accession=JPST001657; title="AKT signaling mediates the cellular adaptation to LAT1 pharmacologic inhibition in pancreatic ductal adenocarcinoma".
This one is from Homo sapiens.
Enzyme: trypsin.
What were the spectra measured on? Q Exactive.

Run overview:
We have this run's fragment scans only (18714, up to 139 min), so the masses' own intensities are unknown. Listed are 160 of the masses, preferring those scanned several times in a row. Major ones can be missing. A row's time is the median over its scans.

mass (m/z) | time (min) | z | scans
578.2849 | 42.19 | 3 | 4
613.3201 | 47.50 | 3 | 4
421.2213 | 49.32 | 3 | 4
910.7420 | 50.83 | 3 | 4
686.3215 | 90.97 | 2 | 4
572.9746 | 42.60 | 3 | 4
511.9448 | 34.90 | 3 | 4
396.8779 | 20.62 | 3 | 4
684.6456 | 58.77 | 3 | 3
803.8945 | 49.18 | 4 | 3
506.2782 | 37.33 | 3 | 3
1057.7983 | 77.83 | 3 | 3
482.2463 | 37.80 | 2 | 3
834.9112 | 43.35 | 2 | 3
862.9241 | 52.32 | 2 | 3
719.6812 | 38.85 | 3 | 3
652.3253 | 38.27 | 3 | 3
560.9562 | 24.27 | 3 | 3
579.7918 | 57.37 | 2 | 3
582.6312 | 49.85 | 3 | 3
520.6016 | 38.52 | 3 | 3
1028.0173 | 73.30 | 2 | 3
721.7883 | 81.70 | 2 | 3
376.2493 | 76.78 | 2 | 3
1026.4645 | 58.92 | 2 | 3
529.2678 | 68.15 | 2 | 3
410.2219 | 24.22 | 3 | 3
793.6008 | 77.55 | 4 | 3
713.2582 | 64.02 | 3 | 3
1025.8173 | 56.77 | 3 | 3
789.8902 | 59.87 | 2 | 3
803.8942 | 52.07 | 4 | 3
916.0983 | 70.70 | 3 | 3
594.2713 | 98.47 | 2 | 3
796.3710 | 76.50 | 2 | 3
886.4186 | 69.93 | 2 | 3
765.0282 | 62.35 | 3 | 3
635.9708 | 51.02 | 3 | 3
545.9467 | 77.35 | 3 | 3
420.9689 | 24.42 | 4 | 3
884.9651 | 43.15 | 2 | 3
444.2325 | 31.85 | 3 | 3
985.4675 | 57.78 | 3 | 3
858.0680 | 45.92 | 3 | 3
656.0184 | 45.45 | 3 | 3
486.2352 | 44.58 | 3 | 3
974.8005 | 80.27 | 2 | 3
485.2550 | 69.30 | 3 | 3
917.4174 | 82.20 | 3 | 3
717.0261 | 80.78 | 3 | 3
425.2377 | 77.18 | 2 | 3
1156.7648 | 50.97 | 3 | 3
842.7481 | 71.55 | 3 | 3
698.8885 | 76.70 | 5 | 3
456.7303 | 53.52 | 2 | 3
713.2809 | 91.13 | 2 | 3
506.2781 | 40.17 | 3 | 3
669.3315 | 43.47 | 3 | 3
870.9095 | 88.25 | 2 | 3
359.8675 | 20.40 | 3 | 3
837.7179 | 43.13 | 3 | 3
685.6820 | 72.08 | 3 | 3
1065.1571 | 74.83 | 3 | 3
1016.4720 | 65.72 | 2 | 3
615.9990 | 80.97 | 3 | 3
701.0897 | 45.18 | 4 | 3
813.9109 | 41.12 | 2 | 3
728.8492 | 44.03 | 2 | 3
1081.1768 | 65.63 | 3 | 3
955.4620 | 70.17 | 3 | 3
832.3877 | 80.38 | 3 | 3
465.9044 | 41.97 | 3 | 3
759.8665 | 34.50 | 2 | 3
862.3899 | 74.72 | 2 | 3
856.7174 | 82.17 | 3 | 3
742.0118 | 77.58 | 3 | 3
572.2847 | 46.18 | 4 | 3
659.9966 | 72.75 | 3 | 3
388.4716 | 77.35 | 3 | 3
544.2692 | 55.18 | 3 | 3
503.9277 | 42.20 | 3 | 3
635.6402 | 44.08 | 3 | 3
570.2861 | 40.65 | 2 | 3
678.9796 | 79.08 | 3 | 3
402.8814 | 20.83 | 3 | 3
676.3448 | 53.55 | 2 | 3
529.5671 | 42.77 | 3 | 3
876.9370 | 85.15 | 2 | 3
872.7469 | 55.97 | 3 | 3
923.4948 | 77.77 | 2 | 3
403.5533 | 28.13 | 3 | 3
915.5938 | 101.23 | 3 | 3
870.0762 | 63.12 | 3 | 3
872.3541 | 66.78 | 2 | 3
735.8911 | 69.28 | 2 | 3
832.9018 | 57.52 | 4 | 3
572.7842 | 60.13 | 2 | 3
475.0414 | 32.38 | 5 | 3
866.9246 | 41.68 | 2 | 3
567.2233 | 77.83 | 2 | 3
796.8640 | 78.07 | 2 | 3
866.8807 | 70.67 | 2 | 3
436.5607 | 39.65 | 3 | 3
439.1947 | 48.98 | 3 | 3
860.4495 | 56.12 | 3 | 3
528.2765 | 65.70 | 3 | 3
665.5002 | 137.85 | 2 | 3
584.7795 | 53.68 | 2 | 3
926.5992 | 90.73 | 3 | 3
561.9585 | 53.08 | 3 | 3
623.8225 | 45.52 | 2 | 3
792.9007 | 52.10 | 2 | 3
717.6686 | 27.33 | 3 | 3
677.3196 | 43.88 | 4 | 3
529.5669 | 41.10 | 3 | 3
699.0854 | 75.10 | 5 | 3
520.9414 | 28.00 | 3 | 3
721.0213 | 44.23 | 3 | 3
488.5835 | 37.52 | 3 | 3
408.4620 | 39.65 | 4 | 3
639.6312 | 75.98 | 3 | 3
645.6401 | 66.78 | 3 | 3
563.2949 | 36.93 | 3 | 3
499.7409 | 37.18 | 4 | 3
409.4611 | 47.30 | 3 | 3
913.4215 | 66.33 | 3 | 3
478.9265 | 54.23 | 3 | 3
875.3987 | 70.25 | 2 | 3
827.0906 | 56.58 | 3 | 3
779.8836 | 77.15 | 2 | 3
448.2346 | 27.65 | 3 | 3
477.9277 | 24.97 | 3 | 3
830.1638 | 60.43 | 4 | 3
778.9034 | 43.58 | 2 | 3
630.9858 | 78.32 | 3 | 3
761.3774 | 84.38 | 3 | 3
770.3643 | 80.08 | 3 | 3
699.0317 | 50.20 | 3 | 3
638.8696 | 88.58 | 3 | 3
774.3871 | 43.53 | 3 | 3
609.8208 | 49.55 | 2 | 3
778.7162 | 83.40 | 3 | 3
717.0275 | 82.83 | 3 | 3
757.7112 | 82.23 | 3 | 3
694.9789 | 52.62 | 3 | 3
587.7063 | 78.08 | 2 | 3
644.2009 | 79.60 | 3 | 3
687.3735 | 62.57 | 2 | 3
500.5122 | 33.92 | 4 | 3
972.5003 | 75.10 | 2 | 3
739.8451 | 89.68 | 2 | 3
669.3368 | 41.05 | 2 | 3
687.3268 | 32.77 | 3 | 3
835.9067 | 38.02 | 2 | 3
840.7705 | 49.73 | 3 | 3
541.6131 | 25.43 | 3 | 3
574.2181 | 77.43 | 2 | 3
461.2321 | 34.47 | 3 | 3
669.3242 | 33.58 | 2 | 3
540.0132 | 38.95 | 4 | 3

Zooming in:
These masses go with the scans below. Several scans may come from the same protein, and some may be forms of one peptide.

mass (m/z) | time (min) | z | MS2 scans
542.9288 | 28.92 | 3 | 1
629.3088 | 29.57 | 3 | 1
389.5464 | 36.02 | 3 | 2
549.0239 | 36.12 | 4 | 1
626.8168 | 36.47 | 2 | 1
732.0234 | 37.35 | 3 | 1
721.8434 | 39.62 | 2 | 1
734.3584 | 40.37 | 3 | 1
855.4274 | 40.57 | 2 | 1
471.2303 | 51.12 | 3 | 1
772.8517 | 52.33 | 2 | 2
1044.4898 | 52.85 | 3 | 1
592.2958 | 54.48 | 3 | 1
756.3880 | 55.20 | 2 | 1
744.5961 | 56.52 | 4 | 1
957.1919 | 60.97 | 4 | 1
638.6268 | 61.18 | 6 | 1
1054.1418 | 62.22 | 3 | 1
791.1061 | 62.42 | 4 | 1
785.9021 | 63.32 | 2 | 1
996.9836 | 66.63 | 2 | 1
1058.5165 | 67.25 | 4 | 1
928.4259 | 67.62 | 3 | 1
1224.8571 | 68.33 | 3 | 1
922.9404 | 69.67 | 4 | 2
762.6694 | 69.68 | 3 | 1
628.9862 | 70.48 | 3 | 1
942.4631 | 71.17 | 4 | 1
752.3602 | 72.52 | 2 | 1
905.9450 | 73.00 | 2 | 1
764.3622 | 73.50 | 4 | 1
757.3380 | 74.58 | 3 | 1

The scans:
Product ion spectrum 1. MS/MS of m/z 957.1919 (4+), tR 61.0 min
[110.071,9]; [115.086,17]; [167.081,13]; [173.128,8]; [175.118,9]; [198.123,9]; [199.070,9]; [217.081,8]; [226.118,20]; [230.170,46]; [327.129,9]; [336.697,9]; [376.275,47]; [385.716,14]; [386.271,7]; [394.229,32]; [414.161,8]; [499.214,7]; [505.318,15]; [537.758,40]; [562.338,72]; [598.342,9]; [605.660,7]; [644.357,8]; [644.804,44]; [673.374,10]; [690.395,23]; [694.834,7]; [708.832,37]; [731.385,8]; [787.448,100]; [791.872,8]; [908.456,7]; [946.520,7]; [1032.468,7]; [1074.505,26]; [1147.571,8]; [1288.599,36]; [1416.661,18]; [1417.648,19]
Putative peptide: [TMT6plex]-REESPMDVDQPS[Phospho]PSAQDTQSIASDGTPQGEK[TMT6plex]
Reliability: moderate
Protein: E3 ubiquitin-protein ligase HUWE1 (HUWE1, Q7Z6Z7), if the peptide is right
Matched peaks: 198.123 QP-CO internal, 199.070 ES-H2O internal, 217.081 ES internal, 226.118 QP internal, 230.170 intact tag, 336.697 y4-H2O^2+, 376.275 y1, 385.716 y5-NH3^2+, 386.271 b1, 394.229 y5^2+, 499.214 PSAQD internal, 505.318 y2, 537.758 b7^2+, 562.338 y3, 644.357 b3, 644.804 b9^2+, 673.374 y4-NH3, 690.395 y4, 708.832 b10^2+, 731.385 b4, 787.448 y5, 791.872 b12-H3PO4^2+, 1074.505 b7, 1147.571 y9, 1288.599 b9, 1416.661 b10

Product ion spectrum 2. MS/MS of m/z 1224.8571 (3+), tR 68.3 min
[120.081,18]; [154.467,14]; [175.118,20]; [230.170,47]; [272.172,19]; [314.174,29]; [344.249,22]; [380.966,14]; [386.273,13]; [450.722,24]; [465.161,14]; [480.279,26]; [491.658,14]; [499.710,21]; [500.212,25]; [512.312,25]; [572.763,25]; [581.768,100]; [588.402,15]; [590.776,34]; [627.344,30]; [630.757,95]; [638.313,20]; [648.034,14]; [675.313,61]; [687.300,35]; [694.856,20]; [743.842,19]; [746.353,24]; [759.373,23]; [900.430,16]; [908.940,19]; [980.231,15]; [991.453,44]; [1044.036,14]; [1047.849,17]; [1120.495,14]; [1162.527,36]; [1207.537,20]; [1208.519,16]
Putative peptide: [TMT6plex]-RGS[Phospho]DASDFDLLETQSAC[Carbamidomethyl]SDTSESSAAGGQGNSR
Reliability: high
Protein: Microtubule-actin cross-linking factor 1, isoforms 1/2/3/4/5 (MACF1, Q9UPN3)
Matched peaks: 120.081 F immonium, 175.118 y1, 230.170 intact tag, 314.174 b4-H3PO4^2+, 386.273 b1, 450.722 b7-H3PO4^2+, 465.161 SDFD internal, 499.710 b7^2+, 500.212 b7^2+ M+1, 512.312 b3-H3PO4, 581.768 b9-H3PO4^2+, 627.344 b4-H3PO4, 630.757 b9^2+, 638.313 b10-H3PO4^2+, 675.313 y7, 687.300 b10^2+, 694.856 b11-H3PO4^2+, 743.842 b11^2+, 746.353 y8, 759.373 b12-H3PO4^2+, 900.430 b7-H3PO4, 991.453 y11, 1120.495 y12, 1162.527 b9-H3PO4, 1207.537 y13

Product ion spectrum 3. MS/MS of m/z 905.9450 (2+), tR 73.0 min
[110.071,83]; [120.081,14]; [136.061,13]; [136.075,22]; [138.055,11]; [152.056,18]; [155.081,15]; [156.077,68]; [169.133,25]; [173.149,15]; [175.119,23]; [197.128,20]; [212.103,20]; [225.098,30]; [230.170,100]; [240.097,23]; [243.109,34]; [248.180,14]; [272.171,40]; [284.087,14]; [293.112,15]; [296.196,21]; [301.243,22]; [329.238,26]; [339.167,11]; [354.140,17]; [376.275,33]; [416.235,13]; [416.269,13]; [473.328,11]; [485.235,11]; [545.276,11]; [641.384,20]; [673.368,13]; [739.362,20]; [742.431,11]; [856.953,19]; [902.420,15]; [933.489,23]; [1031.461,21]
Putative peptide: [TMT6plex]-VSS[Phospho]GVYEPVVIESH
Reliability: high
Protein: Early estrogen-induced gene 1 protein (EEIG1, Q5T9C2)
Matched peaks: 110.071 H immonium, 136.075 Y immonium, 156.077 y1, 169.133 PV-CO internal, 197.128 PV internal, 225.098 y2-H2O, 230.170 intact tag, 243.109 y2, 293.112 YE internal, 296.196 PVV internal, 301.243 a1, 329.238 b1, 354.140 y3-H2O, 416.269 b2, 485.235 y4, 641.384 b5-H3PO4, 739.362 b5, 856.953 precursor-H3PO4^2+, 902.420 b6, 933.489 b7-H3PO4, 1031.461 b7

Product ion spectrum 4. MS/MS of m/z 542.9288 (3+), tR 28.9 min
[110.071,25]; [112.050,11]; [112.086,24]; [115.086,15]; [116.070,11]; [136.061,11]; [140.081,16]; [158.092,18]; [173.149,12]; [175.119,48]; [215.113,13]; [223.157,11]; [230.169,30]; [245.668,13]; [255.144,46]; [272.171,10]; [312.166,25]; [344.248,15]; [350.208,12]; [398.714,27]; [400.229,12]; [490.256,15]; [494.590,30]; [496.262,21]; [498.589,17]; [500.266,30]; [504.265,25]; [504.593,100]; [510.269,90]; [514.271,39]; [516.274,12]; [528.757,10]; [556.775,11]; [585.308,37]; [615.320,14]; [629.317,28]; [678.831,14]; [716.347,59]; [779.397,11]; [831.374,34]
Putative peptide: [TMT6plex]-RS[Phospho]SRDMAGGAGPR
Reliability: low
Other candidates: [TMT6plex]-RSS[Phospho]RDMAGGAGPR, low
Protein: Kinesin light chain 2 (KLC2, Q9H0B6)
Matched peaks (first sequence): 112.086 R-NH3 immonium, 158.092 y1-NH3, 175.119 y1, 230.169 intact tag, 255.144 y2-NH3, 272.171 y2, 312.166 y3-NH3, 400.229 y4, 510.269 precursor-H3PO4^3+, 514.271 y6, 528.757 y11-H2O^2+, 585.308 y7, 629.317 b11-H3PO4^2+, 716.347 y8, 831.374 y9

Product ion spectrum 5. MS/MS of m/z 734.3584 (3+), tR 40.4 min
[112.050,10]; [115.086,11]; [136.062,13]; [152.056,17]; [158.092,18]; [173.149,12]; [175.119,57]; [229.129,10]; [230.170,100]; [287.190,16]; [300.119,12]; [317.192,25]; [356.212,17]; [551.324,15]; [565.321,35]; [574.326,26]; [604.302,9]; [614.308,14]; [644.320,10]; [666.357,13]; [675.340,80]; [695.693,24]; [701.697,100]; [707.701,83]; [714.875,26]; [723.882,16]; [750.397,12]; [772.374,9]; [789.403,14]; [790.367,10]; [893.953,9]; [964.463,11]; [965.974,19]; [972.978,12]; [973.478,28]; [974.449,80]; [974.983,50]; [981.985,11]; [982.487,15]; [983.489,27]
Putative peptide: [TMT6plex]-GS[Phospho]SGGSGAK[TMT6plex]PSDAASEAAR
Reliability: moderate
Other candidates: [TMT6plex]-GSS[Phospho]GGSGAK[TMT6plex]PSDAASEAAR, very low; [TMT6plex]-GSSGGS[Phospho]GAK[TMT6plex]PSDAASEAAR, very low
Protein: Eukaryotic translation initiation factor 4 gamma 1 (EIF4G1, Q04637)
Matched peaks (first sequence): 158.092 y1-NH3, 175.119 y1, 229.129 y2-NH3, 230.170 intact tag, 287.190 b1, 300.119 PSD internal, 317.192 y3, 356.212 b2-H3PO4, 565.321 b9-H3PO4^2+, 604.302 y6, 614.308 b9^2+, 644.320 b6-H3PO4, 666.357 y11^2+, 675.340 y7, 701.697 precursor-H3PO4^3+, 714.875 b12-H3PO4^2+, 750.397 b13-H3PO4^2+, 772.374 b8-H3PO4, 790.367 y8, 893.953 b16-H3PO4^2+, 974.449 y10

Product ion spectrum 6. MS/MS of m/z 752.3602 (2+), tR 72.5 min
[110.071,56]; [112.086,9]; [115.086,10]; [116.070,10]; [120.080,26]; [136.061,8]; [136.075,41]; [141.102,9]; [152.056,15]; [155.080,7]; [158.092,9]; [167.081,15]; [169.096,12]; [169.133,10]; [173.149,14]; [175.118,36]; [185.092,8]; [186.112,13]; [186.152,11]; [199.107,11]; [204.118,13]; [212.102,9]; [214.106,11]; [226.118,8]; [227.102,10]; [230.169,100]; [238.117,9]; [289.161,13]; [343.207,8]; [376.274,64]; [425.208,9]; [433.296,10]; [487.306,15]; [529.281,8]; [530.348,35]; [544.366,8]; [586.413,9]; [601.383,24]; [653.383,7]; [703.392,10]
Putative peptide: no peptide assigned

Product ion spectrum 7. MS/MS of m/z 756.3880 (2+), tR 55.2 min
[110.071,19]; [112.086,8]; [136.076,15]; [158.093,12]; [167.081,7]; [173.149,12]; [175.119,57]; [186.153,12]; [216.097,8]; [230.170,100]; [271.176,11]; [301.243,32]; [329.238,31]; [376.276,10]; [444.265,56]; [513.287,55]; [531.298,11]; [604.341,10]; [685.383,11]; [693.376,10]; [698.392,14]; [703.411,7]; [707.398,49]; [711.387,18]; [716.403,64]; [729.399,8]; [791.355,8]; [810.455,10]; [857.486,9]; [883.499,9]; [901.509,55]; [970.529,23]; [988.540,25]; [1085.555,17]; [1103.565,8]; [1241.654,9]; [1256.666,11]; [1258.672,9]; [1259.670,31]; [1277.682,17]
Putative peptide: [TMT6plex]-VDS[Phospho]PTVNTTLR
Reliability: very high
Protein: Kinesin light chain 2 (KLC2, Q9H0B6)
Matched peaks: 112.086 R-NH3 immonium, 158.093 y1-NH3, 175.119 y1, 216.097 NT internal, 230.170 intact tag, 271.176 y2-NH3, 301.243 a1, 329.238 b1, 444.265 b2, 513.287 b3-H3PO4, 604.341 y5, 703.411 y6, 707.398 precursor-H3PO4^2+, 711.387 b5-H3PO4, 791.355 b5-H2O, 810.455 b6-H3PO4, 883.499 y8-H2O, 901.509 y8, 970.529 y9-H3PO4, 1085.555 y10-H3PO4

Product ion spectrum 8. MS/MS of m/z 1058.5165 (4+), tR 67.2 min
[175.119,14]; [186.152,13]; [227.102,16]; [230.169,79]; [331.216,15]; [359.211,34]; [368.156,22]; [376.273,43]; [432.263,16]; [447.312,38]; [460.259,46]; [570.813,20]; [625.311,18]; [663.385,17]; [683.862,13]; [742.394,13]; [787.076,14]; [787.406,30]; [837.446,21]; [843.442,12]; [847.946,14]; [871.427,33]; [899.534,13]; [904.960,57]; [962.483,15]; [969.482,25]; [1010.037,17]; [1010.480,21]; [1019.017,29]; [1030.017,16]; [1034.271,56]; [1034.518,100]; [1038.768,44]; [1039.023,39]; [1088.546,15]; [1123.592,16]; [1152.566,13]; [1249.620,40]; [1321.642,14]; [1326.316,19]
Putative peptide: [TMT6plex]-ETPQGELRPEVVEDEVPRS[Phospho]PVAEEPGGGGSSSSEAK[TMT6plex]
Reliability: high
Protein: SH3 domain-binding protein 5-like (SH3BP5L, Q7L8J4)
Matched peaks: 227.102 PE internal, 230.169 intact tag, 331.216 a1, 359.211 b1, 376.273 y1, 432.263 a2, 447.312 y2, 460.259 b2, 570.813 b8^2+, 625.311 y12^2+, 663.385 y4, 683.862 b10^2+, 742.394 b5, 837.446 y6, 843.442 a6, 871.427 b6, 904.960 b14^2+, 969.482 b15^2+, 1019.017 b16^2+, 1123.592 b8-NH3, 1152.566 y11, 1249.620 y12

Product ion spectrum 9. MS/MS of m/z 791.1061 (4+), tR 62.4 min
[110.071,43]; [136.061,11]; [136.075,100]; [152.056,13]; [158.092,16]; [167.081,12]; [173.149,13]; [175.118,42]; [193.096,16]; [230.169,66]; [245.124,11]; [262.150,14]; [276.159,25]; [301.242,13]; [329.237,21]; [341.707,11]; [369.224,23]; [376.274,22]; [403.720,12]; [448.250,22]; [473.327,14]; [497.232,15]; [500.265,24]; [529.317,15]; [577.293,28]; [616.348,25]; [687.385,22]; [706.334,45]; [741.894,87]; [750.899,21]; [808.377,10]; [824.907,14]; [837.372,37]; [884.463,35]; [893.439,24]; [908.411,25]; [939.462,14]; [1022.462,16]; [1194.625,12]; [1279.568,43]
Putative peptide: [TMT6plex]-VAESAQS[Phospho]PAAAHTTDTAGYNAMEESVSR picked at isotope +1
Reliability: very high
Protein: Breast cancer type 1 susceptibility protein (BRCA1, P38398)
Matched peaks: 110.071 H immonium, 136.075 Y immonium, 158.092 y1-NH3, 175.118 y1, 230.169 intact tag, 245.124 y2-NH3, 262.150 y2, 301.242 a1, 329.237 b1, 448.250 y4, 529.317 b3, 577.293 y5, 616.348 b4, 687.385 b5, 706.334 y6, 824.907 b15-H3PO4^2+, 837.372 y7, 884.463 b7-H3PO4, 908.411 y8, 939.462 b18-H3PO4^2+, 1022.462 y9, 1194.625 b11-H3PO4

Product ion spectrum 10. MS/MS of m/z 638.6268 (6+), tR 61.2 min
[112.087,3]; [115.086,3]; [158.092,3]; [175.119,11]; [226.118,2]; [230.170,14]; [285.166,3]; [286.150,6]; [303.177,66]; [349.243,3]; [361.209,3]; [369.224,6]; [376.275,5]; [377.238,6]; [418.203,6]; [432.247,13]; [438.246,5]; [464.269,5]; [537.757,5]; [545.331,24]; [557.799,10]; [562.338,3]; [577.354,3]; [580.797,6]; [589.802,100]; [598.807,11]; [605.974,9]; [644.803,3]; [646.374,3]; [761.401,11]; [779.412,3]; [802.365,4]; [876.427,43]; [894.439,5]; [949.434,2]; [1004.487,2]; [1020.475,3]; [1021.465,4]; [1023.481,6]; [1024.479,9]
Putative peptide: [TMT6plex]-REESPMDVDQPSPSAQDTQSIASDGT[Phospho]PQGEK[TMT6plex] picked at isotope +1
Reliability: very low
Other candidates: [TMT6plex]-REESPMDVDQPS[Phospho]PSAQDTQSIASDGTPQGEK[TMT6plex] picked at isotope +1, very low; [TMT6plex]-REESPMDVDQPSPSAQDTQSIAS[Phospho]DGTPQGEK[TMT6plex] picked at isotope +1, very low; [TMT6plex]-REESPMDVDQPSPSAQDTQS[Phospho]IASDGTPQGEK[TMT6plex] picked at isotope +1, very low
Protein: E3 ubiquitin-protein ligase HUWE1 (HUWE1, Q7Z6Z7), if the peptide is right
Matched peaks (first sequence): 112.087 R-NH3 immonium, 230.170 intact tag, 376.275 y1, 537.757 b7^2+, 562.338 y3, 644.803 b9^2+, 1021.465 y17^2+

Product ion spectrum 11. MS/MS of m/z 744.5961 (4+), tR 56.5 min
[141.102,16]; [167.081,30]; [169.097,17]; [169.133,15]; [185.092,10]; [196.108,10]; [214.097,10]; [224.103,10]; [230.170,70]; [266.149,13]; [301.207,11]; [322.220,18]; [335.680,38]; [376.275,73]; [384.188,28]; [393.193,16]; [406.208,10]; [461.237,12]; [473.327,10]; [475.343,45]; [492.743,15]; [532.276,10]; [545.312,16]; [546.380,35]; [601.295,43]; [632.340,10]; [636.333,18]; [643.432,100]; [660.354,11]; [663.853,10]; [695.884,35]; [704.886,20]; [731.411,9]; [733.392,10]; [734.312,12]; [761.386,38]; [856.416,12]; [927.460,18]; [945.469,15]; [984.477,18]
Putative peptide: [TMT6plex]-AC[Carbamidomethyl]AS[Phospho]PSAQVEGS[Phospho]PVAGSDGSQPAVK[TMT6plex]
Reliability: moderate
Other candidates: [TMT6plex]-AC[Carbamidomethyl]AS[Phospho]PSAQVEGSPVAGS[Phospho]DGSQPAVK[TMT6plex], very low; [TMT6plex]-AC[Carbamidomethyl]AS[Phospho]PSAQVEGSPVAGSDGS[Phospho]QPAVK[TMT6plex], very low
Protein: Leucine-rich repeat and WD repeat-containing protein 1 (LRWD1, Q9UFC0)
Matched peaks (first sequence): 141.102 PA-CO internal, 167.081 PS-H2O internal, 169.097 PA internal, 185.092 PS internal, 230.170 intact tag, 301.207 b1, 322.220 y4^2+, 376.275 y1, 384.188 PSAQ internal, 461.237 b2, 475.343 y2, 532.276 b3, 546.380 y3, 601.295 b4-H3PO4, 643.432 y4, 856.416 b7-H3PO4, 984.477 b8-H3PO4

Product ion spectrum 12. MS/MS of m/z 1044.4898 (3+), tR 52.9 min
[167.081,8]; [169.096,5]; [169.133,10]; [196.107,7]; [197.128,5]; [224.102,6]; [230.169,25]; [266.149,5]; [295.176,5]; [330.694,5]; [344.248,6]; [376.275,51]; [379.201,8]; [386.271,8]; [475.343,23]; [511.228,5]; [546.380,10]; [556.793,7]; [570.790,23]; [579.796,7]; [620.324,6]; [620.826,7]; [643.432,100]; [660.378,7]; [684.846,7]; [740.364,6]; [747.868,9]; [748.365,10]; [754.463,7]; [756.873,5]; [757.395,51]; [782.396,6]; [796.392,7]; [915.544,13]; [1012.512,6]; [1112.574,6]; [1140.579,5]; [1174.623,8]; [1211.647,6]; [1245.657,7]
Putative peptide: [TMT6plex]-RAC[Carbamidomethyl]AS[Phospho]PSAQVEGS[Phospho]PVAGSDGSQPAVK[TMT6plex]
Reliability: high
Protein: Leucine-rich repeat and WD repeat-containing protein 1 (LRWD1, Q9UFC0)
Matched peaks: 169.096 PA internal, 169.133 PV-CO internal, 197.128 PV internal, 230.169 intact tag, 376.275 y1, 379.201 b5-H3PO4^2+, 386.271 b1, 475.343 y2, 511.228 b7-H2O^2+, 546.380 y3, 570.790 b9-H3PO4^2+, 620.324 b10-H3PO4^2+, 620.826 b10-H3PO4^2+ M+1, 643.432 y4, 684.846 b11-H3PO4^2+, 754.463 y5-NH3, 757.395 b5-H3PO4, 915.544 y7, 1012.512 b8-H3PO4, 1140.579 b9-H3PO4, 1174.623 y10, 1245.657 y11

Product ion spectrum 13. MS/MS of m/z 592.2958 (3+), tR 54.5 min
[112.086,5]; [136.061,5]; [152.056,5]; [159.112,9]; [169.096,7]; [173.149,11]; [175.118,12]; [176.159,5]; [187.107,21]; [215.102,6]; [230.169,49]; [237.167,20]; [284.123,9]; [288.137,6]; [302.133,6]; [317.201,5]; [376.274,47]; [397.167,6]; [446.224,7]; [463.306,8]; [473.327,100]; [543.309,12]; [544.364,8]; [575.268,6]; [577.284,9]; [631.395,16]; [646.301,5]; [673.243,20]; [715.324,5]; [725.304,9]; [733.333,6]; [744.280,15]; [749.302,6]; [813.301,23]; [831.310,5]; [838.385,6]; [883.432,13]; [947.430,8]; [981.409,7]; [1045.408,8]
Putative peptide: [TMT6plex]-S[Phospho]M[Oxidation]EASVDVSAPK[TMT6plex]
Reliability: very high
Protein: Protein AHNAK2 (AHNAK2, Q8IVF2)
Matched peaks: 159.112 SV-CO internal, 169.096 AP internal, 187.107 SV internal, 215.102 VD internal, 230.169 intact tag, 237.167 y2^2+, 284.123 SVD-H2O internal, 302.133 SVD internal, 376.274 y1, 397.167 b1, 446.224 b2-H3PO4, 473.327 y2, 543.309 y9-NH3^2+, 544.364 y3, 575.268 b3-H3PO4, 631.395 y4, 646.301 b4-H3PO4, 673.243 b3, 733.333 b5-H3PO4, 744.280 b4, 813.301 b5-H2O, 831.310 b5, 947.430 b7-H3PO4, 981.409 b7-CH4SO, 1045.408 b7

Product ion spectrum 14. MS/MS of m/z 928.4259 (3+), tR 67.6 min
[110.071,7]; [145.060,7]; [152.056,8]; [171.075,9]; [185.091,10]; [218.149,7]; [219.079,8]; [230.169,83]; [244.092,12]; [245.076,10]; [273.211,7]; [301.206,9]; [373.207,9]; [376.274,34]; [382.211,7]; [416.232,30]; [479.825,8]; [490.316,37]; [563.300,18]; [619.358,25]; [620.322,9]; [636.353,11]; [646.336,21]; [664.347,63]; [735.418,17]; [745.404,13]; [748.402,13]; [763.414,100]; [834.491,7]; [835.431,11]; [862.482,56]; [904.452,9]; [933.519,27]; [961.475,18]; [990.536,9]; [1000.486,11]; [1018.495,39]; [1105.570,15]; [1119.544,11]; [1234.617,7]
Putative peptide: [TMT6plex]-ADFTVVAGDEGSSTTGGS[Phospho]SEENK[TMT6plex]
Reliability: high
Other candidates: [TMT6plex]-ADFTVVAGDEGSSTTGGSS[Phospho]EENK[TMT6plex], very low
Protein: DNA ligase 3 (LIG3, P49916)
Matched peaks (first sequence): 145.060 GS internal, 230.169 intact tag, 244.092 EN internal, 245.076 DE internal, 273.211 a1, 301.206 b1, 376.274 y1, 416.232 b2, 490.316 y2, 563.300 b3, 619.358 y3, 636.353 a4, 646.336 b4-H2O, 664.347 b4, 735.418 a5, 745.404 b5-H2O, 748.402 y4, 763.414 b5, 834.491 a6, 835.431 y5, 862.482 b6, 904.452 y6-H3PO4, 933.519 b7, 961.475 y7-H3PO4, 990.536 b8, 1018.495 y8-H3PO4, 1105.570 b9, 1119.544 y9-H3PO4, 1234.617 b10

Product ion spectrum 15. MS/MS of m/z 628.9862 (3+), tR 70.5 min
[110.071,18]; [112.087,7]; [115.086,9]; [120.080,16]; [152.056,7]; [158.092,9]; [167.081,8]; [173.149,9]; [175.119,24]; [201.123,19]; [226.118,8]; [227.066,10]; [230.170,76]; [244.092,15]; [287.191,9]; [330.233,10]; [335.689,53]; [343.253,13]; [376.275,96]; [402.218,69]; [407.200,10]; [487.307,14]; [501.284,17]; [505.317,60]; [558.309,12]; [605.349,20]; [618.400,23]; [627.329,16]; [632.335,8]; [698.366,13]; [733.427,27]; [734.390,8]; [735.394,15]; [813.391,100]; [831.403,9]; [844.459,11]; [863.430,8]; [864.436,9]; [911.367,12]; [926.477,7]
Putative peptide: [TMT6plex]-GDVGS[Phospho]ADIQDLEK[TMT6plex]
Reliability: very high
Protein: Signal recognition particle receptor subunit beta (SRPRB, Q9Y5M8)
Matched peaks: 230.170 intact tag, 244.092 QD internal, 287.191 b1, 376.275 y1, 402.218 b2, 487.307 y2-H2O, 501.284 b3, 505.317 y2, 558.309 b4, 618.400 y3, 627.329 b5-H3PO4, 698.366 b6-H3PO4, 733.427 y4, 813.391 b7-H3PO4, 844.459 y5-NH3, 911.367 b7, 926.477 b8-H3PO4

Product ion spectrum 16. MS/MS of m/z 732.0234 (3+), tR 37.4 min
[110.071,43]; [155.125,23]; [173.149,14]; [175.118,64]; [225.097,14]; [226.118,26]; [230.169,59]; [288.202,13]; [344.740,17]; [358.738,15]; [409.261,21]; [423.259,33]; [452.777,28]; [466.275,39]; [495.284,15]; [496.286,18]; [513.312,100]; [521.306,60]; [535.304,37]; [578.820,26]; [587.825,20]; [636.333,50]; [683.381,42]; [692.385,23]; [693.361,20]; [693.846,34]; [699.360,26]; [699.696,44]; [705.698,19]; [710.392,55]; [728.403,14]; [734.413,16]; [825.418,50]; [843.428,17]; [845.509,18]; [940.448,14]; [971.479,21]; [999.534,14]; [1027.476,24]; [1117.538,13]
Putative peptide: [TMT6plex]-K[TMT6plex]EESHS[Phospho]N[Deamidated]DQSPQIR
Reliability: low
Other candidates: [TMT6plex]-K[TMT6plex]EESHSNDQS[Phospho]PQIR picked at isotope +1, very low
Protein: Echinoderm microtubule-associated protein-like 4 (EML4, Q9HC35)
Matched peaks (first sequence): 110.071 H immonium, 175.118 y1, 225.097 SH internal, 226.118 PQ internal, 230.169 intact tag, 288.202 y2, 358.738 b2^2+, 423.259 b3^2+, 496.286 y4-NH3, 513.312 y4, 535.304 b5^2+, 699.360 precursor-H3PO4^3+, 699.696 precursor-H3PO4^3+ M+1, 710.392 y6-H2O, 728.403 y6, 825.418 y7-H2O, 843.428 y7, 845.509 b3, 940.448 y8-H2O, 1027.476 y9-H3PO4

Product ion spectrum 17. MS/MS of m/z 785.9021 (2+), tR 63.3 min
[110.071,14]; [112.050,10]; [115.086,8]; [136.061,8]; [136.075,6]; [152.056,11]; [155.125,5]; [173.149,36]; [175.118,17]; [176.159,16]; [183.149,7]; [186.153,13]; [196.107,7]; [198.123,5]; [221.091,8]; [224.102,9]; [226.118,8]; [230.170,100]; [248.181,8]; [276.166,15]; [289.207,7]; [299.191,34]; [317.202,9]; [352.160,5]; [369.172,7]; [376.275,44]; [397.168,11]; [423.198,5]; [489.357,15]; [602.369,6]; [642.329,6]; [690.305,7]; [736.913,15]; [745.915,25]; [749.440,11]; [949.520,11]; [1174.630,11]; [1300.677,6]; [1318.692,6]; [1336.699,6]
Putative peptide: [TMT6plex]-S[Phospho]PQAEEMLK[TMT6plex]
Reliability: very high
Protein: MAD2L1-binding protein (MAD2L1BP, Q15013)
Matched peaks: 230.170 intact tag, 369.172 a1, 376.275 y1, 397.168 b1, 489.357 y2, 736.913 precursor-H3PO4^2+, 749.440 y4, 949.520 y6, 1174.630 y8

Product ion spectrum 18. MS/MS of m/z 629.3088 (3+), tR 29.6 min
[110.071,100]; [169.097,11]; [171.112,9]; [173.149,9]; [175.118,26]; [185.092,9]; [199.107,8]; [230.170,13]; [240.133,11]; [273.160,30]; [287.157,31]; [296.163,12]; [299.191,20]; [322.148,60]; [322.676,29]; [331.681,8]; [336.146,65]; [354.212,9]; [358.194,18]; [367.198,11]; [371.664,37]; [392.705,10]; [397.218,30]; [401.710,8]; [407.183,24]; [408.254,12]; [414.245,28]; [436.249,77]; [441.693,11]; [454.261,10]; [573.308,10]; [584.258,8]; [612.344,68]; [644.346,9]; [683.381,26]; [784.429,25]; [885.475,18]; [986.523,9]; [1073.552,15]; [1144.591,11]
Putative peptide: [TMT6plex]-S[Phospho]HHAASTTTAPTPAAR
Reliability: very high
Protein: E3 ubiquitin-protein ligase HUWE1 (HUWE1, Q7Z6Z7)
Matched peaks: 110.071 H immonium, 169.097 AP internal, 171.112 PT-CO internal, 175.118 y1, 199.107 PT internal, 230.170 intact tag, 240.133 PAA internal, 287.157 b3-H3PO4^2+, 322.676 b4-H3PO4^2+, 336.146 b3^2+, 358.194 b5-H3PO4^2+, 367.198 APTP internal, 371.664 b4^2+, 397.218 y4-NH3, 401.710 b6-H3PO4^2+, 407.183 b5^2+, 414.245 y4, 436.249 b2-H3PO4, 441.693 b6-H2O^2+, 573.308 b3-H3PO4, 612.344 y6, 644.346 b4-H3PO4, 683.381 y7, 784.429 y8, 885.475 y9, 986.523 y10, 1073.552 y11, 1144.591 y12

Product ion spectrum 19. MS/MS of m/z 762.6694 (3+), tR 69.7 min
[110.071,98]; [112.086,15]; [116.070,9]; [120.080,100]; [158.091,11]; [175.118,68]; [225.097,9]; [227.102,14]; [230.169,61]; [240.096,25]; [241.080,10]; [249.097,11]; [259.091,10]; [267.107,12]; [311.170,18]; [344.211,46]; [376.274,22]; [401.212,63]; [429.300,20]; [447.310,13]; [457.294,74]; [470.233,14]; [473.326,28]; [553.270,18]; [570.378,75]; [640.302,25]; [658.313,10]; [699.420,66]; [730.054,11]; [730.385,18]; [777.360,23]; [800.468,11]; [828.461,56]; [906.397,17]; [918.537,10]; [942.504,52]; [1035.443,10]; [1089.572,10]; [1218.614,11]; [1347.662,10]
Putative peptide: [TMT6plex]-NLLEENFEEHSM[Oxidation]S[Phospho]PER
Reliability: high
Other candidates: [TMT6plex]-NLLEENFEEHS[Phospho]M[Oxidation]SPER, very low
Protein: Breast cancer type 1 susceptibility protein (BRCA1, P38398)
Matched peaks (first sequence): 110.071 H immonium, 112.086 R-NH3 immonium, 120.080 F immonium, 158.091 y1-NH3, 175.118 y1, 225.097 HS internal, 227.102 PE internal, 230.169 intact tag, 241.080 EE-H2O internal, 249.097 EH-H2O internal, 259.091 EE internal, 267.107 EH internal, 344.211 b1, 401.212 y3, 429.300 a2, 457.294 b2, 470.233 y4-H3PO4, 570.378 b3, 699.420 b4, 800.468 a5, 828.461 b5, 942.504 b6, 1089.572 b7, 1218.614 b8, 1347.662 b9

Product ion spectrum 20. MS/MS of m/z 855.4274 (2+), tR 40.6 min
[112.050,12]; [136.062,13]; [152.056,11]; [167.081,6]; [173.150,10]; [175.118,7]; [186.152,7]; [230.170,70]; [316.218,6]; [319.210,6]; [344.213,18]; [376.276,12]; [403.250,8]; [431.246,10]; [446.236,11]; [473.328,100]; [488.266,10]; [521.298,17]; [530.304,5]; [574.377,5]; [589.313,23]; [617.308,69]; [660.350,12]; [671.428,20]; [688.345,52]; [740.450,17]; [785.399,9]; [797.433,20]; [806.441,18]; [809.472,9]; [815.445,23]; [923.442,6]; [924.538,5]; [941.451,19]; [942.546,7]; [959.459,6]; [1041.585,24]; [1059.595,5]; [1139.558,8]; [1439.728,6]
Putative peptide: [TMT6plex]-NSGEAPSS[Phospho]PTPK[TMT6plex]
Reliability: high
Other candidates: [TMT6plex]-NSGEAPS[Phospho]SPTPK[TMT6plex], very low
Protein: DNA ligase 3 (LIG3, P49916)
Matched peaks (first sequence): 230.170 intact tag, 316.218 a1, 344.213 b1, 376.276 y1, 403.250 a2, 431.246 b2, 473.328 y2, 488.266 b3, 574.377 y3, 589.313 a4, 617.308 b4, 660.350 a5, 671.428 y4, 688.345 b5, 740.450 y5-H3PO4, 785.399 b6, 806.441 precursor-H3PO4^2+, 924.538 y7-H3PO4, 941.451 b8-H3PO4, 1139.558 b10-H3PO4

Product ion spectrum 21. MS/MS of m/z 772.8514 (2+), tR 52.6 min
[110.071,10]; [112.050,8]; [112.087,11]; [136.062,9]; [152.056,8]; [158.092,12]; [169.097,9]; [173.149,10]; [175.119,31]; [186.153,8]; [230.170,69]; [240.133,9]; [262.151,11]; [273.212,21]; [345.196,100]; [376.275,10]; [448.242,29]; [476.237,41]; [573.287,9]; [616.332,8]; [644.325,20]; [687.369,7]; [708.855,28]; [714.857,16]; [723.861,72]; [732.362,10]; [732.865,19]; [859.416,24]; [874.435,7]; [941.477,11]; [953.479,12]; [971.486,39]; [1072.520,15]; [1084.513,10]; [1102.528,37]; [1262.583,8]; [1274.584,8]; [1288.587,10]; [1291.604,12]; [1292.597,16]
Putative peptide: [TMT6plex]-DMPAAGSLGSS[Phospho]SR
Reliability: low
Other candidates: [TMT6plex]-DMPAAGSLGS[Phospho]SSR, low; [TMT6plex]-DMPAAGSLGSSS[Phospho]R, very low
Protein: Protocadherin Fat 1 (FAT1, Q14517)
Matched peaks (first sequence): 112.087 R-NH3 immonium, 158.092 y1-NH3, 169.097 PA internal, 175.119 y1, 230.170 intact tag, 240.133 PAA internal, 262.151 y2, 345.196 b1, 448.242 a2, 476.237 b2, 573.287 b3, 616.332 a4, 644.325 b4, 723.861 precursor-H3PO4^2+, 732.362 y8-H3PO4, 859.416 b7, 874.435 y10-H3PO4, 971.486 y11-H3PO4, 1102.528 y12-H3PO4

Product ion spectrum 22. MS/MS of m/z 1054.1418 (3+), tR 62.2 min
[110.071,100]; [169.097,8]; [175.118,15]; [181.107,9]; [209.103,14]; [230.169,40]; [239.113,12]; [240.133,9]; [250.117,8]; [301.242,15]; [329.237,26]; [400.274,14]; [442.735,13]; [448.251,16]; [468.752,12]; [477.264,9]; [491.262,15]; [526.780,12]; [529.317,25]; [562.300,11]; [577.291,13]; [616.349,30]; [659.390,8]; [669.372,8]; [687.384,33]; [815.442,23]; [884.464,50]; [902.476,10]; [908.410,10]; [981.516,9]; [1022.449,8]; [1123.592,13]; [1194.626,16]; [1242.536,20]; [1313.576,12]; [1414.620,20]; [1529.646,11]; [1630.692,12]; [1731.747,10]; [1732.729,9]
Putative peptide: [TMT6plex]-VAESAQS[Phospho]PAAAHTTDTAGYNAMEESVSR
Reliability: very high
Protein: Breast cancer type 1 susceptibility protein (BRCA1, P38398)
Matched peaks: 110.071 H immonium, 169.097 PA internal, 175.118 y1, 181.107 AH-CO internal, 209.103 AH internal, 230.169 intact tag, 239.113 HT internal, 240.133 PAA internal, 301.242 a1, 329.237 b1, 400.274 b2, 448.251 y4, 529.317 b3, 577.291 y5, 616.349 b4, 659.390 a5, 669.372 b5-H2O, 687.384 b5, 815.442 b6, 884.464 b7-H3PO4, 908.410 y8, 981.516 b8-H3PO4, 1022.449 y9, 1123.592 b10-H3PO4, 1194.626 b11-H3PO4, 1242.536 y11, 1313.576 y12, 1414.620 y13, 1529.646 y14, 1630.692 y15, 1731.747 y16

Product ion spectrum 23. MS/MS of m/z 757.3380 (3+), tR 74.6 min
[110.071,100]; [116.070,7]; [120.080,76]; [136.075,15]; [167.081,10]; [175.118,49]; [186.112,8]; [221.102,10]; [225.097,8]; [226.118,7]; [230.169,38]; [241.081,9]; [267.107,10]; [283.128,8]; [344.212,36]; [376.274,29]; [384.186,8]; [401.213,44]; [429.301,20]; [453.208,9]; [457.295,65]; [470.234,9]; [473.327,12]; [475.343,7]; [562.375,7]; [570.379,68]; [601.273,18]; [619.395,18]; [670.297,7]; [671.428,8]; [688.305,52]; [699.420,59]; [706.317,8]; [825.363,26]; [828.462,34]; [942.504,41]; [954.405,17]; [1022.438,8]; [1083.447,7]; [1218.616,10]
Against scan 19, the neutral mass is about 15.99 Da lighter. Shared peaks include that scan's b2, b3, b4, b5, b6, b8, y1 and y3.
Putative peptide: [TMT6plex]-NLLEENFEEHSMS[Phospho]PER
Reliability: very high
Protein: Breast cancer type 1 susceptibility protein (BRCA1, P38398)
Matched peaks: 110.071 H immonium, 120.080 F immonium, 175.118 y1, 225.097 HS internal, 230.169 intact tag, 267.107 EH internal, 344.212 b1, 384.186 y3-NH3, 401.213 y3, 429.301 a2, 457.295 b2, 470.234 y4-H3PO4, 570.379 b3, 601.273 y5-H3PO4, 671.428 a4, 688.305 y6-H3PO4, 699.420 b4, 825.363 y7-H3PO4, 828.462 b5, 942.504 b6, 954.405 y8-H3PO4, 1083.447 y9-H3PO4, 1218.616 b8

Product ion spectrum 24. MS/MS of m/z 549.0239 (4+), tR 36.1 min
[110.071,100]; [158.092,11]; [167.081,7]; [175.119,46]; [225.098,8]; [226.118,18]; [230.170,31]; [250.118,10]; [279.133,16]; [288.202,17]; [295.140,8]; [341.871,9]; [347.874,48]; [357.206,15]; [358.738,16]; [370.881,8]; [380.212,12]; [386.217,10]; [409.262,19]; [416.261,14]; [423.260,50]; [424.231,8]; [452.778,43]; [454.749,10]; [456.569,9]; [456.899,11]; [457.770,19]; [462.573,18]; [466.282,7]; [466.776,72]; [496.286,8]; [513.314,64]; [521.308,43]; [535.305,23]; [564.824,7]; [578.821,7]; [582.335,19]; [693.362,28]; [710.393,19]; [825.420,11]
Putative peptide: [TMT6plex]-K[TMT6plex]EESHSNDQS[Phospho]PQIR
Reliability: very high
Protein: Echinoderm microtubule-associated protein-like 4 (EML4, Q9HC35)
Matched peaks: 110.071 H immonium, 158.092 y1-NH3, 175.119 y1, 225.098 SH internal, 226.118 PQ internal, 230.170 intact tag, 288.202 y2, 357.206 b5^3+, 358.738 b2^2+, 386.217 b6^3+, 416.261 y3, 423.260 b3^2+, 424.231 b7^3+, 457.770 b4-H2O^2+, 462.573 b8^3+, 466.776 b4^2+, 496.286 y4-NH3, 513.314 y4, 535.305 b5^2+, 578.821 b6^2+, 582.335 y5-H3PO4, 693.362 b8^2+, 710.393 y6-H3PO4, 825.420 y7-H3PO4

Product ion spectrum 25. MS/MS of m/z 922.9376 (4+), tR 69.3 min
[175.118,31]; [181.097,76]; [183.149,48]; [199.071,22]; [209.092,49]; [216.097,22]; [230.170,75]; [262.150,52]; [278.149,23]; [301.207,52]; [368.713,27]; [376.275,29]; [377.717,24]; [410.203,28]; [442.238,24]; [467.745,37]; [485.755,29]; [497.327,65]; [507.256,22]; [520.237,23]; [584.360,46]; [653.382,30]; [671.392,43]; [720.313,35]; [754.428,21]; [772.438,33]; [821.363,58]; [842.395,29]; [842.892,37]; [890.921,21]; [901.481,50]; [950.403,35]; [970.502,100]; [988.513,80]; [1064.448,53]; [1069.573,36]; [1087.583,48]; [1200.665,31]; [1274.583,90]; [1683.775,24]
Putative peptide: [TMT6plex]-APVSSTESVIQSNT[Phospho]PTPPPSQPLNETAEEESR
Reliability: low
Other candidates: [TMT6plex]-APVSSTESVIQSNTPT[Phospho]PPPSQPLNETAEEESR, very low; [TMT6plex]-APVSSTESVIQS[Phospho]NTPTPPPSQPLNETAEEESR, very low
Protein: Echinoderm microtubule-associated protein-like 4 (EML4, Q9HC35)
Matched peaks (first sequence): 175.118 y1, 216.097 QS internal, 230.170 intact tag, 262.150 y2, 301.207 b1, 410.203 PPSQ internal, 497.327 b3, 507.256 PPPSQ internal, 520.237 y4, 584.360 b4, 653.382 b5-H2O, 671.392 b5, 720.313 y6, 754.428 b6-H2O, 772.438 b6, 821.363 y7, 842.395 y15^2+, 842.892 y15^2+ M+1, 890.921 y16^2+, 901.481 b7, 950.403 y8, 970.502 b8-H2O, 988.513 b8, 1064.448 y9, 1069.573 b9-H2O, 1087.583 b9, 1200.665 b10, 1274.583 y11, 1683.775 y15

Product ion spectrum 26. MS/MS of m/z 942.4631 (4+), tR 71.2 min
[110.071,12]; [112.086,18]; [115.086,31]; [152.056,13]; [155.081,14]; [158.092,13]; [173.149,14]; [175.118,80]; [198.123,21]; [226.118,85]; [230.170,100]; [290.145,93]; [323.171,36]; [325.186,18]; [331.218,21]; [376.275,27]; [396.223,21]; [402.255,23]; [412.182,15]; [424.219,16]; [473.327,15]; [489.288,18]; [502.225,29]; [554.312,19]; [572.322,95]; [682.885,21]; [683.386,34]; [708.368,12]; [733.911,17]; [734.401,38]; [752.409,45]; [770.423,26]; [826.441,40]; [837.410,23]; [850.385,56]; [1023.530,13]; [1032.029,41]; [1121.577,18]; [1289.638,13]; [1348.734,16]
Putative peptide: [TMT6plex]-TASTPT[Phospho]PPQTGGGLEPQAN[Deamidated]GETPQVAVIVRPDDR
Reliability: high
Protein: Eukaryotic translation initiation factor 4 gamma 1 (EIF4G1, Q04637)
Matched peaks: 112.086 R-NH3 immonium, 158.092 y1-NH3, 175.118 y1, 198.123 PQ-CO internal, 226.118 PQ internal, 230.170 intact tag, 290.145 y2, 323.171 PPQ internal, 325.186 PQV internal, 331.218 b1, 396.223 PQVA internal, 402.255 b2, 412.182 PQAN[Deamidated] internal, 424.219 PPQT internal, 489.288 b3, 502.225 y4, 572.322 b4-H2O, 682.885 y12^2+, 683.386 y12^2+ M+1, 770.423 b6-H3PO4, 826.441 y15^2+, 850.385 b6-H2O, 1032.029 y19^2+

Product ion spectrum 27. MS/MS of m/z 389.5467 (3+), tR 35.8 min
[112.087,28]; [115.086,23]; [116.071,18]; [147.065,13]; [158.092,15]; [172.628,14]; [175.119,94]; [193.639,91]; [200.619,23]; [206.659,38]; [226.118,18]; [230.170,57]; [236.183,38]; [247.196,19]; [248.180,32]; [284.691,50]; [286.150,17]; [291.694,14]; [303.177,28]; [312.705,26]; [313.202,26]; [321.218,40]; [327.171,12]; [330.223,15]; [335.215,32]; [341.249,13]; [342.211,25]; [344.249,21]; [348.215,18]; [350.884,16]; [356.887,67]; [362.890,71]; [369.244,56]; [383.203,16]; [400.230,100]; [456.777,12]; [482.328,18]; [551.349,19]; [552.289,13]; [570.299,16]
Putative peptide: [TMT6plex]-RLS[Phospho]TPQR
Reliability: moderate
Other candidates: [TMT6plex]-RLST[Phospho]PQR, very low
Protein: Protein AHNAK2 (AHNAK2, Q8IVF2)
Matched peaks (first sequence): 112.087 R-NH3 immonium, 158.092 y1-NH3, 175.119 y1, 193.639 b1^2+, 200.619 y3^2+, 226.118 PQ internal, 230.170 intact tag, 284.691 b3-H3PO4^2+, 286.150 y2-NH3, 303.177 y2, 335.215 b4-H3PO4^2+, 356.887 precursor-H3PO4^3+, 383.203 y3-NH3, 400.230 y3, 482.328 b2-NH3, 570.299 y5-H3PO4

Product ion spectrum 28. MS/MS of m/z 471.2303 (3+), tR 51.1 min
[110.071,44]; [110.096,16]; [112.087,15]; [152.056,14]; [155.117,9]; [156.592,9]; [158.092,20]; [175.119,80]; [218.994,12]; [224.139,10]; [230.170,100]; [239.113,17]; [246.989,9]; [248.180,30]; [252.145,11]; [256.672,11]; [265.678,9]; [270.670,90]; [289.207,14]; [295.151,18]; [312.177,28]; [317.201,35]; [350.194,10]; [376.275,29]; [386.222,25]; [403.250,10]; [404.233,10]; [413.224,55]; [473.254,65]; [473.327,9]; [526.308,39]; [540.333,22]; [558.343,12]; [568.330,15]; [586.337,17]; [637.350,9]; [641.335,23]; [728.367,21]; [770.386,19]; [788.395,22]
Putative peptide: [TMT6plex]-SSS[Phospho]LSDLTHR
Reliability: high
Protein: Early estrogen-induced gene 1 protein (EEIG1, Q5T9C2)
Matched peaks: 110.071 H immonium, 112.087 R-NH3 immonium, 156.592 y2^2+, 158.092 y1-NH3, 175.119 y1, 230.170 intact tag, 239.113 TH internal, 289.207 a1, 295.151 y2-NH3, 312.177 y2, 317.201 b1, 386.222 b2-H2O, 404.233 b2, 413.224 y3, 473.254 b3-H3PO4, 526.308 y4, 586.337 b4-H3PO4, 641.335 y5, 728.367 y6, 788.395 b6-H3PO4

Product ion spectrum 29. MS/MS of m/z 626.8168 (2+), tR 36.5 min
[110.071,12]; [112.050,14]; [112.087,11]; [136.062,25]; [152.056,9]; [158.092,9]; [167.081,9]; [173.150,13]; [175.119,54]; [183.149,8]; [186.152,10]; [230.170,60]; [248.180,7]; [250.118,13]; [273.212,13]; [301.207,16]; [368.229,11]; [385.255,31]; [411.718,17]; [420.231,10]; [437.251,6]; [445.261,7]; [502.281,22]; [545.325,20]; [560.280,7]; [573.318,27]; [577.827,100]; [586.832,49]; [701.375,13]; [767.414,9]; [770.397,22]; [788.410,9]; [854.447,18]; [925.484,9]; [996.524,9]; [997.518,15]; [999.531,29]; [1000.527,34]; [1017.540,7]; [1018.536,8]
Putative peptide: [TMT6plex]-ASGGAQS[Phospho]PLR
Reliability: very high
Protein: Ankyrin repeat domain-containing protein 54 (ANKRD54, Q6NXT1)
Matched peaks: 112.087 R-NH3 immonium, 158.092 y1-NH3, 175.119 y1, 230.170 intact tag, 273.212 a1, 301.207 b1, 368.229 y3-NH3, 385.255 y3, 445.261 b3, 502.281 b4, 545.325 a5, 573.318 b5, 577.827 precursor-H3PO4^2+, 701.375 b6, 767.414 y8-H3PO4, 770.397 b7-H3PO4, 854.447 y9-H3PO4

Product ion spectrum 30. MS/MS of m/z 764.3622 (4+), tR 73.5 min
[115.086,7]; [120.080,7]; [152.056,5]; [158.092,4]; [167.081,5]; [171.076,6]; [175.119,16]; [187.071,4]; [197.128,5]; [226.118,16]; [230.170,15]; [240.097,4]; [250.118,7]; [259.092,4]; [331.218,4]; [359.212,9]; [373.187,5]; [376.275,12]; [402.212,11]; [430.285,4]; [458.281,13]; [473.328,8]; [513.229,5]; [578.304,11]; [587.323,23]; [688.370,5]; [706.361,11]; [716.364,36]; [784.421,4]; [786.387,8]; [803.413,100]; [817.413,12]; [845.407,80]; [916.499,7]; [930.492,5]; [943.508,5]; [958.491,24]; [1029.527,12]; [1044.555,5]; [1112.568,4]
Putative peptide: [TMT6plex]-EVEEELATSGGQS[Phospho]PTGEQIPQFQQR
Reliability: moderate
Other candidates: [TMT6plex]-EVEEELATS[Phospho]GGQSPTGEQIPQFQQR, very low; [TMT6plex]-EVEEELATSGGQSPT[Phospho]GEQIPQFQQR, very low; [TMT6plex]-EVEEELAT[Phospho]SGGQSPTGEQIPQFQQR, very low
Protein: Microtubule-actin cross-linking factor 1, isoforms 1/2/3/4/5 (MACF1, Q9UPN3)
Matched peaks (first sequence): 120.080 F immonium, 158.092 y1-NH3, 175.119 y1, 187.071 GE internal, 226.118 PQ internal, 230.170 intact tag, 259.092 EE internal, 331.218 a1, 359.212 b1, 373.187 PQF internal, 402.212 y6^2+, 430.285 a2, 458.281 b2, 513.229 PTGEQ internal, 578.304 y4, 587.323 b3, 688.370 a4, 706.361 y5, 716.364 b4, 786.387 y6-NH3, 803.413 y6, 817.413 a5, 845.407 b5, 916.499 y7, 930.492 a6, 958.491 b6, 1029.527 b7, 1044.555 y8, 1112.568 b8-H2O

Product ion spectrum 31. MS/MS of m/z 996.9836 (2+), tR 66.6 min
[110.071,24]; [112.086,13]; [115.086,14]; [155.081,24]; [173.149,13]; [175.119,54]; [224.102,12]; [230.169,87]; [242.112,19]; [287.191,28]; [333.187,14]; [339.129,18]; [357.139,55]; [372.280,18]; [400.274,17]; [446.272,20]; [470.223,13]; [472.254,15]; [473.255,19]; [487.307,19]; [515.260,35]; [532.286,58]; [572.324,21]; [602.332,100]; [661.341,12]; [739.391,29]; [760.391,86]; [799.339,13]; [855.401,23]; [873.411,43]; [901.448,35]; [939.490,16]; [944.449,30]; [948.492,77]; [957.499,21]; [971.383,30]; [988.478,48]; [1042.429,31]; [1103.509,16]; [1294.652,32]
Putative peptide: [TMT6plex]-GLSDHVS[Phospho]LDGQELGTR
Reliability: very high
Protein: SH3 domain-binding protein 5-like (SH3BP5L, Q7L8J4)
Matched peaks: 110.071 H immonium, 112.086 R-NH3 immonium, 175.119 y1, 230.169 intact tag, 287.191 b1, 333.187 y3, 372.280 a2, 400.274 b2, 446.272 y4, 487.307 b3, 602.332 b4, 739.391 b5, 760.391 y7

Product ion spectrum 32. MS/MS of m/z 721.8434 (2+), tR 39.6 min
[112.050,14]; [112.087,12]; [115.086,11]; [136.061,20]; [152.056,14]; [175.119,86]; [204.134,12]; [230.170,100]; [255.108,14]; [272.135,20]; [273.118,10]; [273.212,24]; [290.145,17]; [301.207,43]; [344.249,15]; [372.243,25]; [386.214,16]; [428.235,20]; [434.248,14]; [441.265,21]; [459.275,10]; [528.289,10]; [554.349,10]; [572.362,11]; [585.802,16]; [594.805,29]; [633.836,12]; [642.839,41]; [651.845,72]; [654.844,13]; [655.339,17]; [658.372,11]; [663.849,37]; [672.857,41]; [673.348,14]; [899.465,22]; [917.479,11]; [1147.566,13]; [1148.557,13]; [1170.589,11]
Putative peptide: [TMT6plex]-AASLT[Phospho]EDRDR
Reliability: very high
Protein: Eukaryotic translation initiation factor 4 gamma 1 (EIF4G1, Q04637)
Matched peaks: 112.087 R-NH3 immonium, 175.119 y1, 230.170 intact tag, 272.135 y2-H2O, 273.118 y2-NH3, 273.212 a1, 290.145 y2, 301.207 b1, 344.249 a2, 372.243 b2, 428.235 y3-H2O, 441.265 b3-H2O, 459.275 b3, 528.289 b8-H3PO4^2+, 554.349 b4-H2O, 572.362 b4, 585.802 b9-H3PO4^2+, 672.857 precursor-H3PO4^2+, 899.465 b7-H3PO4, 1170.589 b9-H3PO4

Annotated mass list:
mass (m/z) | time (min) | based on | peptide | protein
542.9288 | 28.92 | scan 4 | [TMT6plex]-RS[Phospho]SRDMAGGAGPR (site uncertain) | KLC2
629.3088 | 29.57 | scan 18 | [TMT6plex]-S[Phospho]HHAASTTTAPTPAAR | HUWE1
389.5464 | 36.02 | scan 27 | [TMT6plex]-RLS[Phospho]TPQR (site uncertain) | AHNAK2
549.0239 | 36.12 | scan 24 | [TMT6plex]-K[TMT6plex]EESHSNDQS[Phospho]PQIR | EML4
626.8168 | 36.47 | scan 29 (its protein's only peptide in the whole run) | [TMT6plex]-ASGGAQS[Phospho]PLR | ANKRD54 (rests on one peptide)
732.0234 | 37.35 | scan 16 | [TMT6plex]-K[TMT6plex]EESHS[Phospho]N[Deamidated]DQSPQIR (modification uncertain) | EML4
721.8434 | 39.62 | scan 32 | [TMT6plex]-AASLT[Phospho]EDRDR | EIF4G1
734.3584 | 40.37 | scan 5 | [TMT6plex]-GS[Phospho]SGGSGAK[TMT6plex]PSDAASEAAR (site uncertain) | EIF4G1
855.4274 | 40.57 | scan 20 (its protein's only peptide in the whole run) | [TMT6plex]-NSGEAPSS[Phospho]PTPK[TMT6plex] (site uncertain) | LIG3 (rests on one peptide)
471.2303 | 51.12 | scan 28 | [TMT6plex]-SSS[Phospho]LSDLTHR | EEIG1
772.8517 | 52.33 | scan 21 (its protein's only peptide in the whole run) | [TMT6plex]-DMPAAGSLGSS[Phospho]SR (site uncertain) | FAT1 (rests on one peptide)
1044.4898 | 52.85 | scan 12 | [TMT6plex]-RAC[Carbamidomethyl]AS[Phospho]PSAQVEGS[Phospho]PVAGSDGSQPAVK[TMT6plex] | LRWD1
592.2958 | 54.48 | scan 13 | [TMT6plex]-S[Phospho]M[Oxidation]EASVDVSAPK[TMT6plex] | AHNAK2
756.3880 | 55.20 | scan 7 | [TMT6plex]-VDS[Phospho]PTVNTTLR | KLC2
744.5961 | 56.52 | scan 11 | [TMT6plex]-AC[Carbamidomethyl]AS[Phospho]PSAQVEGS[Phospho]PVAGSDGSQPAVK[TMT6plex] (site uncertain) | LRWD1
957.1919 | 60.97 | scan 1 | [TMT6plex]-REESPMDVDQPS[Phospho]PSAQDTQSIASDGTPQGEK[TMT6plex] (uncertain) | HUWE1, if the peptide is right
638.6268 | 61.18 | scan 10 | [TMT6plex]-REESPMDVDQPSPSAQDTQSIASDGT[Phospho]PQGEK[TMT6plex] picked at isotope +1 (only a guess) | HUWE1, if the peptide is right
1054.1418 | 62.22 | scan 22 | [TMT6plex]-VAESAQS[Phospho]PAAAHTTDTAGYNAMEESVSR | BRCA1
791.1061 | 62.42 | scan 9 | [TMT6plex]-VAESAQS[Phospho]PAAAHTTDTAGYNAMEESVSR picked at isotope +1 | BRCA1
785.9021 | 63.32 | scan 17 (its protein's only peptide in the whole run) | [TMT6plex]-S[Phospho]PQAEEMLK[TMT6plex] | MAD2L1BP (rests on one peptide)
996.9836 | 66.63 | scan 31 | [TMT6plex]-GLSDHVS[Phospho]LDGQELGTR | SH3BP5L
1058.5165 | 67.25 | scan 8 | [TMT6plex]-ETPQGELRPEVVEDEVPRS[Phospho]PVAEEPGGGGSSSSEAK[TMT6plex] | SH3BP5L
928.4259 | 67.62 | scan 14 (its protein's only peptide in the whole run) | [TMT6plex]-ADFTVVAGDEGSSTTGGS[Phospho]SEENK[TMT6plex] (site uncertain) | LIG3 (rests on one peptide)
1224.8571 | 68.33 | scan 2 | [TMT6plex]-RGS[Phospho]DASDFDLLETQSAC[Carbamidomethyl]SDTSESSAAGGQGNSR | MACF1
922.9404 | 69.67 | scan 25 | [TMT6plex]-APVSSTESVIQSNT[Phospho]PTPPPSQPLNETAEEESR (site uncertain) | EML4
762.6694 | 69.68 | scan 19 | [TMT6plex]-NLLEENFEEHSM[Oxidation]S[Phospho]PER (site uncertain) | BRCA1
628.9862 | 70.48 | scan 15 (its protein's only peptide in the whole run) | [TMT6plex]-GDVGS[Phospho]ADIQDLEK[TMT6plex] | SRPRB (rests on one peptide)
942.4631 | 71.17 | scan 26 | [TMT6plex]-TASTPT[Phospho]PPQTGGGLEPQAN[Deamidated]GETPQVAVIVRPDDR | EIF4G1
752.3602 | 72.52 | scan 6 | no label | -
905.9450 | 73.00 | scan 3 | [TMT6plex]-VSS[Phospho]GVYEPVVIESH | EEIG1
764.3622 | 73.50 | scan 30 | [TMT6plex]-EVEEELATSGGQS[Phospho]PTGEQIPQFQQR (site uncertain) | MACF1
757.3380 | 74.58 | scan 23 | [TMT6plex]-NLLEENFEEHSMS[Phospho]PER | BRCA1

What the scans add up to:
- Scans 2 and 30: 2 peptides of Microtubule-actin cross-linking factor 1, isoforms 1/2/3/4/5 (MACF1, Q9UPN3). These scans cover residues 5580-5604 and 7328-7360 of its 7388 residues.
- Scans 3 and 28: 2 peptides of Early estrogen-induced gene 1 protein (EEIG1, Q5T9C2). These scans cover residues 249-258 and 371-384 of its 384 residues.
- Scans 4 and 7: 2 peptides of Kinesin light chain 2 (KLC2, Q9H0B6). These scans cover residues 443-453 and 506-518 of its 622 residues.
- Scans 5, 26 and 32: 3 peptides of Eukaryotic translation initiation factor 4 gamma 1 (EIF4G1, Q04637). These scans cover residues 202-235, 1096-1114 and 1207-1216 of its 1599 residues.
- Scans 8 and 31: 2 peptides of SH3 domain-binding protein 5-like (SH3BP5L, Q7L8J4). These scans cover residues 12-47 and 356-371 of its 393 residues.
- Scans 9, 19, 22 and 23: 2 peptides of Breast cancer type 1 susceptibility protein (BRCA1, P38398). These scans cover residues 997-1012 and 1607-1634 of its 1863 residues.
- Scans 11 and 12: 2 peptides of Leucine-rich repeat and WD repeat-containing protein 1 (LRWD1, Q9UFC0). These scans cover residues 247-272 of its 647 residues.
- Scans 13 and 27: 2 peptides of Protein AHNAK2 (AHNAK2, Q8IVF2). These scans cover residues 507-513 and 693-704 of its 5795 residues.
- Scans 14 and 20: 2 peptides of DNA ligase 3 (LIG3, P49916). These scans cover residues 235-246 and 836-858 of its 1009 residues.
- Scans 16, 24 and 25: 2 peptides of Echinoderm microtubule-associated protein-like 4 (EML4, Q9HC35). These scans cover residues 129-142 and 884-915 of its 981 residues.